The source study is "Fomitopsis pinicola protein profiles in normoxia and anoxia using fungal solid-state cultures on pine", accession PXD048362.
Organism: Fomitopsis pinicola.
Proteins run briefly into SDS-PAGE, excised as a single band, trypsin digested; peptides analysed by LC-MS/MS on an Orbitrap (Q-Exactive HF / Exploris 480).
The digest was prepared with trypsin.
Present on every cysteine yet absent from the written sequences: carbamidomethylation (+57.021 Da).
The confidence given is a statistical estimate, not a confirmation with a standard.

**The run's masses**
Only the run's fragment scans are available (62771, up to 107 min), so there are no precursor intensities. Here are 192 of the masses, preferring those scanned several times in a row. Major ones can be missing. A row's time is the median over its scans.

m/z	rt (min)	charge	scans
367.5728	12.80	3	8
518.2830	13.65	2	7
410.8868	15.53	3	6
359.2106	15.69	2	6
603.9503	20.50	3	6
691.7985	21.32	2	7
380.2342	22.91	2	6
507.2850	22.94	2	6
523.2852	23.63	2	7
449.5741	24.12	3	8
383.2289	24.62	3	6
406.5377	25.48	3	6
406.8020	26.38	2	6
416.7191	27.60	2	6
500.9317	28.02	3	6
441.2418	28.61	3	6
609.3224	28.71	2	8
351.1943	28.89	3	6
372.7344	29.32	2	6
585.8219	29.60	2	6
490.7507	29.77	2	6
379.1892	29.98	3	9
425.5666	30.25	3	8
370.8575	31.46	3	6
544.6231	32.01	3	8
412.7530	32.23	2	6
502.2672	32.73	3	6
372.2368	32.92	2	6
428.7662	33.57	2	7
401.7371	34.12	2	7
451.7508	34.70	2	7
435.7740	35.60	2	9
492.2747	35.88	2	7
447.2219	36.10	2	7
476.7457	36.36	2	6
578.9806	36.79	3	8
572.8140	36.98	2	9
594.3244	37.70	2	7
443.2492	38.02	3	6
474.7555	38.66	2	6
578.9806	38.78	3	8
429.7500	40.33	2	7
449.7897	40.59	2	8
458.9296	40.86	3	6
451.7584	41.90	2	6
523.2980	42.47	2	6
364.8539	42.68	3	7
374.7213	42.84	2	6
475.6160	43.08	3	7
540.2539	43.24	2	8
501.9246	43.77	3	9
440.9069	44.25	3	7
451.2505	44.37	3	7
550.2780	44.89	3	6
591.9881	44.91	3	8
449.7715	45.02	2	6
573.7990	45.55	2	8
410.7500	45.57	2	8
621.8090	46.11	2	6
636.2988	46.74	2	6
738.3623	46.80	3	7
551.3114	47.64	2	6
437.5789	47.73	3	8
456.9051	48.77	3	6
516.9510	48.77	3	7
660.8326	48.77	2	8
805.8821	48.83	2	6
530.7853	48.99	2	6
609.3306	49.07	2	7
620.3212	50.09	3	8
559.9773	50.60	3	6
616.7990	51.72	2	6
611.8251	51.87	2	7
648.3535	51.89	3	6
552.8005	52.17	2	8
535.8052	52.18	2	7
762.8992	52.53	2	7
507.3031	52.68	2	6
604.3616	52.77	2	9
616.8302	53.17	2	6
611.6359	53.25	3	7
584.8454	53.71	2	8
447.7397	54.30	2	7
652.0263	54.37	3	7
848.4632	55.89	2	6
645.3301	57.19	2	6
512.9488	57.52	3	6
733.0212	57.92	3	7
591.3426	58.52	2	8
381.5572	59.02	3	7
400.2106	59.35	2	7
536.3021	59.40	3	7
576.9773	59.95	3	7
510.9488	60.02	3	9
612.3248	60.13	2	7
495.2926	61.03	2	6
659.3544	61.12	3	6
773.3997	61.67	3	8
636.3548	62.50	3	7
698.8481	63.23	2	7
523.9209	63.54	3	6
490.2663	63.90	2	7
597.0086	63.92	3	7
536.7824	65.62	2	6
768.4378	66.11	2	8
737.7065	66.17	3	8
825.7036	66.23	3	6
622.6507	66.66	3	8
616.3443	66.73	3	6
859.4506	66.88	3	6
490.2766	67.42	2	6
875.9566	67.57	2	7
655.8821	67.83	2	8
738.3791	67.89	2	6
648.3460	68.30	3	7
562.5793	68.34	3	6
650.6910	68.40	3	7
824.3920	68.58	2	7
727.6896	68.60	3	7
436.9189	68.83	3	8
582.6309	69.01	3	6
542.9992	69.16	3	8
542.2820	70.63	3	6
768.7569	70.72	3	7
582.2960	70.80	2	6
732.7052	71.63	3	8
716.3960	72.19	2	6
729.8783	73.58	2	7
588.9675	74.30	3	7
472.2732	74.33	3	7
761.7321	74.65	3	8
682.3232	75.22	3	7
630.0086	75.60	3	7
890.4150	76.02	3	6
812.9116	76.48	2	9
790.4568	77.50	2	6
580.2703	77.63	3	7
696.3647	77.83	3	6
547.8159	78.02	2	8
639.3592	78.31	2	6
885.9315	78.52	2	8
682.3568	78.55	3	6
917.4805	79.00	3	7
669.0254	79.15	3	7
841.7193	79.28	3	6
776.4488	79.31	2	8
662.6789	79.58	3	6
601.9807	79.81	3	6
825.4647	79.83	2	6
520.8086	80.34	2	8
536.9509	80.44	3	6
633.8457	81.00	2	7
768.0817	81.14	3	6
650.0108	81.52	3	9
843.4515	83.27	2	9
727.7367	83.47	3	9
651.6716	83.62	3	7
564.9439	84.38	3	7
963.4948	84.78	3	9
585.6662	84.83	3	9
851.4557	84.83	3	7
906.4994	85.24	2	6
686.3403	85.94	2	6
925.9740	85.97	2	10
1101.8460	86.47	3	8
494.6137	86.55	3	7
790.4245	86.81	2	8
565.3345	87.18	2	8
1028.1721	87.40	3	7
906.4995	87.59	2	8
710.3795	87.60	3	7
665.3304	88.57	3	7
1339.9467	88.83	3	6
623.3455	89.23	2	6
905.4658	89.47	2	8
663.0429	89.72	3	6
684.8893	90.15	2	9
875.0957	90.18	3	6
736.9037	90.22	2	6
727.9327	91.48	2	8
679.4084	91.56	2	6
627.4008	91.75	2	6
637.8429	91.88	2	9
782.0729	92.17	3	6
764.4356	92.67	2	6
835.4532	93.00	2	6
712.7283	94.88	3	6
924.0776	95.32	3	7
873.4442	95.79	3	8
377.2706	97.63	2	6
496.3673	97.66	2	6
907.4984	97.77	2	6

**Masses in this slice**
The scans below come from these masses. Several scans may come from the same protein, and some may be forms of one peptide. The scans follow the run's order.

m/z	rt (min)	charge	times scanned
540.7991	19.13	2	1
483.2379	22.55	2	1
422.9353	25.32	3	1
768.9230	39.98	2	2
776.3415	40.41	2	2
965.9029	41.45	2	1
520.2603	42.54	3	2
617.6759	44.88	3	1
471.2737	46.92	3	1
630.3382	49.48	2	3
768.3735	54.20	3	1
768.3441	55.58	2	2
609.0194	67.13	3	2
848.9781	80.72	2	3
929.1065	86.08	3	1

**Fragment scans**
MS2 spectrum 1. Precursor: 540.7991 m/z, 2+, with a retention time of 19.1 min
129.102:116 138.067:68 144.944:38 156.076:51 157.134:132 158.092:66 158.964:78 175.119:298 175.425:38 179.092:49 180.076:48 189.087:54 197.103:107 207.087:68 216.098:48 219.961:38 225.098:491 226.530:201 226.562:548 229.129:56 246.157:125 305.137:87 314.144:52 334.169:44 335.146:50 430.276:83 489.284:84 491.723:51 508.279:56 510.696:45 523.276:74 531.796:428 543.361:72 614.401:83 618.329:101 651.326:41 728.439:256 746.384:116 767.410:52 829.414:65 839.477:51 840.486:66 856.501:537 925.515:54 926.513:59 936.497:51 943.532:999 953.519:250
Peptide call: HSQNALALAR 99%
Fragment matches: 943.532 -> y9; 856.501 -> y8; 225.098 -> b2; 531.796 -> parent-H2O++; 175.119 -> y1; 728.439 -> y7; 246.157 -> y2; 197.103 -> a2; 430.276 -> y4; 614.401 -> y6; 543.361 -> y5; 207.087 -> b2-H2O; 158.092 -> y1-NH3; 926.513 -> y9-NH3; 229.129 -> y2-NH3; 925.515 -> y9-H2O; 314.144 -> int. QNA; 839.477 -> y8-NH3; 335.146 -> b3-H2O; 216.098 -> int. SQ; 651.326 -> b6

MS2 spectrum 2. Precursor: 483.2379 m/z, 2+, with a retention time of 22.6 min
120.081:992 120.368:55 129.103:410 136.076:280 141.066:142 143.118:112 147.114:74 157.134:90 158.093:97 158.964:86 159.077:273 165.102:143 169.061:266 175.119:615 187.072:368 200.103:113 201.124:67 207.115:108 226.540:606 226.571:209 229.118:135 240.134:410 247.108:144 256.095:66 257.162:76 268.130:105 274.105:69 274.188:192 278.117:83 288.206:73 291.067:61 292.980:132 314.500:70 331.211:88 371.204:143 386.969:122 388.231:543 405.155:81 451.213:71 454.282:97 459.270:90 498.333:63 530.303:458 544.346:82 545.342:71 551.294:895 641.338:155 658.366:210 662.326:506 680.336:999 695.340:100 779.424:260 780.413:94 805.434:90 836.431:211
Peptide call: EGVEYNVR 99%
Fragment matches: 680.336 -> y5; 551.294 -> y4; 175.119 -> y1; 388.231 -> y3; 662.326 -> y5-H2O; 187.072 -> b2; 136.076 -> imm Y; 159.077 -> a2; 169.061 -> b2-H2O; 836.431 -> y7; 274.188 -> y2; 371.204 -> y3-NH3; 229.118 -> int. VE; 268.130 -> b3-H2O; 158.093 -> y1-NH3; 257.162 -> y2-NH3; 201.124 -> int. VE-CO
Probable second peptide in the scan: TGFQAQVGR (2+, m/z 482.25): 331.211 -> y3; 459.270 -> y4; 530.303 -> y5; 658.366 -> y6; 805.434 -> y7

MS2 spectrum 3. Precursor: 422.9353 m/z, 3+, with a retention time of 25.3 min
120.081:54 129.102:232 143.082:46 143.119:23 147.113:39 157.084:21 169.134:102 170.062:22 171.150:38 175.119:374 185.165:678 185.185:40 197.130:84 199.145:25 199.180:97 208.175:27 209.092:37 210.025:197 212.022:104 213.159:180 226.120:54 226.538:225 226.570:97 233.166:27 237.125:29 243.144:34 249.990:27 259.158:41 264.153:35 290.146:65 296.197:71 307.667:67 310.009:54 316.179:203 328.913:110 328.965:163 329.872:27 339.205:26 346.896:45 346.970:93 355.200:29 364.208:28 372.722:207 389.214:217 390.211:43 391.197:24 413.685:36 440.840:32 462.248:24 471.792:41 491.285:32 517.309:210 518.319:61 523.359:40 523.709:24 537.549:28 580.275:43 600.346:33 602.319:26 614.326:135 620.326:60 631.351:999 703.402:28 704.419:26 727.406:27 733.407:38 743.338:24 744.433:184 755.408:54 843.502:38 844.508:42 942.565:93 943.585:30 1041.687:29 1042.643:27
Peptide call: KPVVVINKVDR 99%
Fragment matches: 631.351 -> y5; 185.165 -> int. VI-CO; 175.119 -> y1; 389.214 -> y3; 517.309 -> y4; 372.722 -> y6++; 316.179 -> y5++; 744.433 -> y6; 213.159 -> int. VI; 614.326 -> y5-NH3; 169.134 -> int. PV-CO; 942.565 -> y8; 197.130 -> int. PV; 296.197 -> int. PVV; 307.667 -> y5-NH3++; 290.146 -> y2; 259.158 -> y4++; 471.792 -> y8++; 523.359 -> b5; 171.150 -> int. VV-CO; 843.502 -> y7; 243.144 -> int. NK; 364.208 -> y6-NH3++; 727.406 -> y6-NH3; 199.145 -> int. VV

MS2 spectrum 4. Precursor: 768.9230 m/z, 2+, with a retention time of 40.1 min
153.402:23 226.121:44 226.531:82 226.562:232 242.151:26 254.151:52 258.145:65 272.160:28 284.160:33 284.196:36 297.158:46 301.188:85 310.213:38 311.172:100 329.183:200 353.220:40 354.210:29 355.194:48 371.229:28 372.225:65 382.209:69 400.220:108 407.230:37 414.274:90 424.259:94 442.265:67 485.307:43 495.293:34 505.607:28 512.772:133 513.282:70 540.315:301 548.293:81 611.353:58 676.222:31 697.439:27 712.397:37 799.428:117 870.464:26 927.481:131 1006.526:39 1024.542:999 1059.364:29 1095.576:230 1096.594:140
Peptide call: ASLGIAPGASTAPAAGPK 99%
Fragment matches: 1024.542 -> y12; 540.315 -> y6; 1095.576 -> y13; 329.183 -> b4; 512.772 -> y12++; 927.481 -> y11; 799.428 -> y9; 400.220 -> y9++; 311.172 -> b4-H2O; 424.259 -> b5-H2O; 301.188 -> y3; 548.293 -> y13++; 442.265 -> b5; 258.145 -> int. SLG; 372.225 -> y4; 611.353 -> y7; 254.151 -> b3-H2O; 355.194 -> y4-NH3; 226.121 -> int. APG; 1006.526 -> y12-H2O; 712.397 -> y8; 284.196 -> int. LGI; 495.293 -> b6-H2O; 284.160 -> y3-NH3; 354.210 -> y4-H2O; 272.160 -> b3; 371.229 -> int. SLGI; 870.464 -> y10; 242.151 -> int. GIA

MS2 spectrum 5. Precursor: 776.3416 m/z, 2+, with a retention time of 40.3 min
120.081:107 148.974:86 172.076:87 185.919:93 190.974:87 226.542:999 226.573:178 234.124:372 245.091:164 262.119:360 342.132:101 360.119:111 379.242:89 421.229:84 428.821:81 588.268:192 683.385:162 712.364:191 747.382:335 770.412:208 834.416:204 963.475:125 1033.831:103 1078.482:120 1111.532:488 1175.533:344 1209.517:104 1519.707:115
Peptide call: NFDPDESPSGM[+15.9949]LAR 90%
Fragment matches: 1111.532 -> y11-CH4SO; 234.124 -> a2; 262.119 -> b2; 1175.533 -> y11; 747.382 -> y7; 770.412 -> y8-CH4SO; 834.416 -> y8; 588.268 -> y11++; 245.091 -> b2-NH3; 683.385 -> y7-CH4SO; 1078.482 -> y10; 360.119 -> b3-NH3; 120.081 -> imm F; 342.132 -> int. PDE

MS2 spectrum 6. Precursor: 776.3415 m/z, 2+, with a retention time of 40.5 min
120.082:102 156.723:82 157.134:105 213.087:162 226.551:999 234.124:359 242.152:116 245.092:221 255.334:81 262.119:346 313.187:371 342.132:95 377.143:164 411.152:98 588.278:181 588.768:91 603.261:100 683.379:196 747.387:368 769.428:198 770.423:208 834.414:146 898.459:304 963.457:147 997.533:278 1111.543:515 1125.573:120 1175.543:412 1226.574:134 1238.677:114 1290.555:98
Same precursor as scan 5 and at about the same time. The peaks in common include scan 5's b2, y7, y8, y11 and y11++.
Peptide call: NFDPDESPSGM[+15.9949]LAR 90%
Fragment matches: 1111.543 -> y11-CH4SO; 1175.543 -> y11; 747.387 -> y7; 234.124 -> a2; 262.119 -> b2; 245.092 -> b2-NH3; 588.278 -> y11++; 377.143 -> b3; 963.457 -> y9; 834.414 -> y8; 1226.574 -> y12-CH4SO; 120.082 -> imm F; 1290.555 -> y12; 342.132 -> int. PDE

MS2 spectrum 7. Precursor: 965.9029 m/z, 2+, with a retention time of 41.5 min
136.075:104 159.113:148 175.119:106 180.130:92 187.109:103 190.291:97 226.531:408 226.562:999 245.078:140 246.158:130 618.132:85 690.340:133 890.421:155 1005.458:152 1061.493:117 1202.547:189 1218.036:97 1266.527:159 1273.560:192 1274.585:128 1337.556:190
Peptide call: SVDEYANM[+15.9949]DAEDESLAR 99%
Fragment matches: 1273.560 -> y12-CH4SO; 1337.556 -> y12; 1266.527 -> y11; 890.421 -> y8; 1005.458 -> y9; 159.113 -> a2; 690.340 -> y6; 246.158 -> y2; 175.119 -> y1; 136.075 -> imm Y; 187.109 -> b2

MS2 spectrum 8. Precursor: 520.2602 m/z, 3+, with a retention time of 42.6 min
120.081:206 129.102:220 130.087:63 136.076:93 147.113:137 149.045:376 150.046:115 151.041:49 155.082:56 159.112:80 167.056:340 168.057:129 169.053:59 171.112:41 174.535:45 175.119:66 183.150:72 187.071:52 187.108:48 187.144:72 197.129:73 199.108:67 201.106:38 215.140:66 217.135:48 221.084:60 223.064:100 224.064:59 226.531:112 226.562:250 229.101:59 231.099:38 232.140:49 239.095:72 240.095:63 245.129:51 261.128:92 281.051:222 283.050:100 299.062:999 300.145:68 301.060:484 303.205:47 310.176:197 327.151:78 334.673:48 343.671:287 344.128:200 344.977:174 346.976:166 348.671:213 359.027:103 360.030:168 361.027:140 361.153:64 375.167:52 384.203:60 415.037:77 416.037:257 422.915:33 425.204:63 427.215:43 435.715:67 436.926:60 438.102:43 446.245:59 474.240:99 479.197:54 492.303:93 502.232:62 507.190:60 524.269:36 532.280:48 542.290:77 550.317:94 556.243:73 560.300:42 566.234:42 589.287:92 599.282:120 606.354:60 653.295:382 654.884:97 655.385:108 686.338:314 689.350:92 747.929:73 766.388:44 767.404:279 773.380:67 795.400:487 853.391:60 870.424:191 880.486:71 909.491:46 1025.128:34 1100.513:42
Peptide call: FPTLTEPSPGYHGR 99%
Fragment matches: 686.338 -> y6; 343.671 -> y6++; 120.081 -> imm F; 870.424 -> y8; 136.076 -> imm Y; 689.350 -> b6; 589.287 -> y5; 435.715 -> y8++; 175.119 -> y1; 853.391 -> y8-NH3; 245.129 -> b2; 232.140 -> y2; 217.135 -> a2; 1100.513 -> y10
Probable second peptide in the scan: SEREPPVIPMDYK (3+, m/z 520.93): 147.113 -> y1; 310.176 -> y2; 425.204 -> y3; 556.243 -> y4; 599.282 -> b5; 653.295 -> y5; 795.400 -> b7

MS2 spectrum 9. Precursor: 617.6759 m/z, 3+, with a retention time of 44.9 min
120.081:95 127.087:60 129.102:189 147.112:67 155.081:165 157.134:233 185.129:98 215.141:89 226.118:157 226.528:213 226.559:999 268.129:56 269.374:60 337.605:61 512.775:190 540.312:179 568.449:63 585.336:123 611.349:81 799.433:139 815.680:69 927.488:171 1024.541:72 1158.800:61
Against scan 4, the neutral mass is about 314.17 Da heavier. The peaks in common include scan 4's y6, y7, y9, y11, y12 and y12++.
Peptide call: WKASLGIAPGASTAPAAGPK 90%
Fragment matches: 512.775 -> y12++; 129.102 -> y1-H2O; 540.312 -> y6; 927.488 -> y11; 226.118 -> int. APG; 799.433 -> y9; 611.349 -> y7; 1024.541 -> y12; 147.112 -> y1

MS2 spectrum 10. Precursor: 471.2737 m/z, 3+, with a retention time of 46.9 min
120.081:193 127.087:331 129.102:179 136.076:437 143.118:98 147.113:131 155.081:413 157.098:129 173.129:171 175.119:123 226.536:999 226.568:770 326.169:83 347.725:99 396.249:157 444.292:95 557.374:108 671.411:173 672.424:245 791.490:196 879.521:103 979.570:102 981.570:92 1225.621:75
Peptide call: VGLYTSPHLVAVR 99%
Fragment matches: 136.076 -> imm Y; 791.490 -> y7; 129.102 -> a2; 396.249 -> y7++; 157.098 -> b2; 175.119 -> y1; 557.374 -> y5; 979.570 -> y9; 347.725 -> y6++; 444.292 -> y4

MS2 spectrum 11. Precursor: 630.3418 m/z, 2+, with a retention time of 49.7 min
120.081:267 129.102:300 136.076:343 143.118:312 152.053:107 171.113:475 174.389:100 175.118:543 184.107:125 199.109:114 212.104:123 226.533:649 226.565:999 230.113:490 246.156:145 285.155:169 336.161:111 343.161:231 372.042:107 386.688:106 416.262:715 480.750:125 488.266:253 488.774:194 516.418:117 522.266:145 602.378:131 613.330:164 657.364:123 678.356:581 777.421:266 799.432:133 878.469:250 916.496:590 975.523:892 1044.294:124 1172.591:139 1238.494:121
Peptide call: VANPTVGVFEAR 99%
Fragment matches: 975.523 -> y9; 678.356 -> y6; 175.118 -> y1; 171.113 -> b2; 143.118 -> a2; 120.081 -> imm F; 777.421 -> y7; 488.266 -> y9++; 878.469 -> y8; 285.155 -> b3; 246.156 -> y2; 522.266 -> y4

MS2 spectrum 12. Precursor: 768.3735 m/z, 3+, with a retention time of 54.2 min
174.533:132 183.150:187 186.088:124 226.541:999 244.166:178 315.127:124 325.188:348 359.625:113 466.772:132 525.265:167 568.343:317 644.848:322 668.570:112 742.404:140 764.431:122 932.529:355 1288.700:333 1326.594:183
Peptide call: [+42.0106]-SANEEDDLVPSATPGYKPTAAK 60%; or none of these 40%
Fragment matches: 932.529 -> y9; 1288.700 -> y13; 644.848 -> y13++; 742.404 -> y15-NH3++; 466.772 -> y9++; 315.127 -> b3

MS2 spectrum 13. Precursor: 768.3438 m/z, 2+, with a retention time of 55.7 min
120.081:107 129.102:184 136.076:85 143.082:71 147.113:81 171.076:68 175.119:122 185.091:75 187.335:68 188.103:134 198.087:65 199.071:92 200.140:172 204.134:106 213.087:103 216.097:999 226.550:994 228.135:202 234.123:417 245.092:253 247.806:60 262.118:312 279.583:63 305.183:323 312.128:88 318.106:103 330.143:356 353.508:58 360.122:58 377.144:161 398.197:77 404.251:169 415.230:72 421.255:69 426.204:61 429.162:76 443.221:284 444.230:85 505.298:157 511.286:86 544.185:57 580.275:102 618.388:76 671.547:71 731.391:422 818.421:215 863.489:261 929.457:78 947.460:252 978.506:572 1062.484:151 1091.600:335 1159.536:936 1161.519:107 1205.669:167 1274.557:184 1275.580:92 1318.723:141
Against scan 6, this peptide measures about 16.00 Da lighter. Recurring here: that scan's b2 and b3. Shifted by that mass, divided by the ion's charge: that scan's y7 to 731.391, y8 to 818.421, y9 to 947.460, y11 to 1159.536, y11++ to 580.275.
Peptide call: NFDPDESPSGMLAR 99%
Fragment matches: 1159.536 -> y11; 731.391 -> y7; 234.123 -> a2; 262.118 -> b2; 245.092 -> b2-NH3; 947.460 -> y9; 818.421 -> y8; 1274.557 -> y12; 377.144 -> b3; 1062.484 -> y10; 175.119 -> y1; 120.081 -> imm F; 580.275 -> y11++; 929.457 -> y9-H2O; 429.162 -> int. PDES; 360.122 -> b3-NH3
Probable second peptide in the scan: NTNLIDGSTLTVTGK (2+, m/z 767.41): 147.113 -> y1; 204.134 -> y2; 216.097 -> b2; 305.183 -> y3; 330.143 -> b3; 404.251 -> y4; 443.221 -> b4; 505.298 -> y5; 978.506 -> y10; 1091.600 -> y11; 1318.723 -> y13

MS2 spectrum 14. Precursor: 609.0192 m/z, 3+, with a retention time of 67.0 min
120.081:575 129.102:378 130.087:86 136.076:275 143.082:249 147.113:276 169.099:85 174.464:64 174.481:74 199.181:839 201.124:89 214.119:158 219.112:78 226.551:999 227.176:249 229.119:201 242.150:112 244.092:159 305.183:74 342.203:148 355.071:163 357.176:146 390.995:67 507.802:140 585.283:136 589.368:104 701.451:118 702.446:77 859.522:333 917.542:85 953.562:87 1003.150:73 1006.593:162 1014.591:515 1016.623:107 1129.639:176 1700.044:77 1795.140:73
Peptide call: LILDLQDPSQLTNVKK 90%
Fragment matches: 199.181 -> a2; 1014.591 -> y9; 129.102 -> y1-H2O; 147.113 -> y1; 227.176 -> b2; 342.203 -> int. ILD; 357.176 -> int. DLQ; 507.802 -> y9++; 589.368 -> y5; 130.087 -> y1-NH3; 917.542 -> y8; 702.446 -> y6

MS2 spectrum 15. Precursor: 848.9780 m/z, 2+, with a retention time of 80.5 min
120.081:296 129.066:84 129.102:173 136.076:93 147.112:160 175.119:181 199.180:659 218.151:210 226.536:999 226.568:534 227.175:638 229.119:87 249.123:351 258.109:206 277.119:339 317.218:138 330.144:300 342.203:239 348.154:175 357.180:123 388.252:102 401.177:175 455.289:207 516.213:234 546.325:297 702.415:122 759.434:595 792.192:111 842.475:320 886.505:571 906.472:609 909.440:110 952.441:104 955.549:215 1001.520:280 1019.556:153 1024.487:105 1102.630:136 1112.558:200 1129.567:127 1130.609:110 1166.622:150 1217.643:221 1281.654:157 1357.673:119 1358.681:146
Relative to scan 14, this peptide measures about 128.09 Da lighter. Recurring here: scan 14's b2 and y1. Shifted by that mass: that scan's y9 to 886.505 (y8 here).
Peptide call: LILDLQDPSQLTNVK 99%
Fragment matches: 199.180 -> a2; 227.175 -> b2; 886.505 -> y8; 1001.520 -> y9; 342.203 -> int. ILD; 455.289 -> b4; 1112.558 -> y10-NH3; 129.102 -> y1-H2O; 147.112 -> y1; 1358.681 -> y12 isotope; 1129.567 -> y10; 702.415 -> y6; 1357.673 -> y12

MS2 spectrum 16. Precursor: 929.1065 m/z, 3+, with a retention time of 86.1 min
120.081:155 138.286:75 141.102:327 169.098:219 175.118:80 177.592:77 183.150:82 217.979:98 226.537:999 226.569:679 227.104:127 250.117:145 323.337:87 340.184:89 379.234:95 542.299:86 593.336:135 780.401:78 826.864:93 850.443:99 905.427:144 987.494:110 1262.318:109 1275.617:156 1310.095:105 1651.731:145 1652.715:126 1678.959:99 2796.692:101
Peptide call: APPIYASTSFVFNDCQHAADLFTGR 90%
Fragment matches: 141.102 -> a2; 169.098 -> b2; 120.081 -> imm F; 1651.731 -> y14; 905.427 -> y24+++; 593.336 -> y5; 1652.715 -> b15-H2O; 987.494 -> y9; 850.443 -> y8; 379.234 -> b4; 542.299 -> b5; 175.118 -> y1

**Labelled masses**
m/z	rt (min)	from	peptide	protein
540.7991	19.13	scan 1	HSQNALALAR	O-acetylhomoserine ami (S8DSV5)
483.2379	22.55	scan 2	EGVEYNVR	Rho GDP-dissociation inhibitor (S8EHP0)
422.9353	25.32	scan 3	KPVVVINKVDR	Elongation factor 2 (A0A165UIW9)
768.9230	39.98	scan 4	ASLGIAPGASTAPAAGPK	Rho GDP-dissociation inhibitor (S8EHP0)
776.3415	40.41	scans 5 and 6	NFDPDESPSGM[+15.9949]LAR	Rho GDP-dissociation inhibitor (S8EHP0)
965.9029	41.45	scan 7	SVDEYANM[+15.9949]DAEDESLAR	Rho GDP-dissociation inhibitor (S8EHP0)
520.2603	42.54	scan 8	FPTLTEPSPGYHGR	O-acetylhomoserine ami (S8DSV5)
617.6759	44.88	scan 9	WKASLGIAPGASTAPAAGPK	Rho GDP-dissociation inhibitor (S8EHP0)
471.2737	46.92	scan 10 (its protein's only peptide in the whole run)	VGLYTSPHLVAVR	Folylpolyglutamate synthase (A0A165S721) (rests on one peptide)
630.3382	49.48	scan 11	VANPTVGVFEAR	O-acetylhomoserine ami (S8DSV5)
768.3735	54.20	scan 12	[+42.0106]-SANEEDDLVPSATPGYKPTAAK (uncertain)	Rho GDP-dissociation inhibitor (S8EHP0), if the peptide is right
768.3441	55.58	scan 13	NFDPDESPSGMLAR	Rho GDP-dissociation inhibitor (S8EHP0)
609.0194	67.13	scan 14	LILDLQDPSQLTNVKK	Rho GDP-dissociation inhibitor (S8EHP0)
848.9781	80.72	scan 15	LILDLQDPSQLTNVK	Rho GDP-dissociation inhibitor (S8EHP0)
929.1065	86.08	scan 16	APPIYASTSFVFNDCQHAADLFTGR	O-acetylhomoserine ami (S8DSV5)

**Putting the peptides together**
- Scans 1, 8, 11 and 16: 4 peptides of O-acetylhomoserine ami (FOMPIDRAFT_1053367, S8DSV5, Fomitopsis schrenkii). These scans cover residues 31-55, 64-75, 241-254 and 303-312 of its 434 residues.
- Scans 2, 4, 5, 6, 7, 9, 13, 14 and 15: 7 peptides of Rho GDP-dissociation inhibitor (FOMPIDRAFT_1022692, S8EHP0, Fomitopsis schrenkii). These scans cover residues 24-60, 79-94, 101-108 and 156-169 of its 200 residues. Scan 12 may belong here too.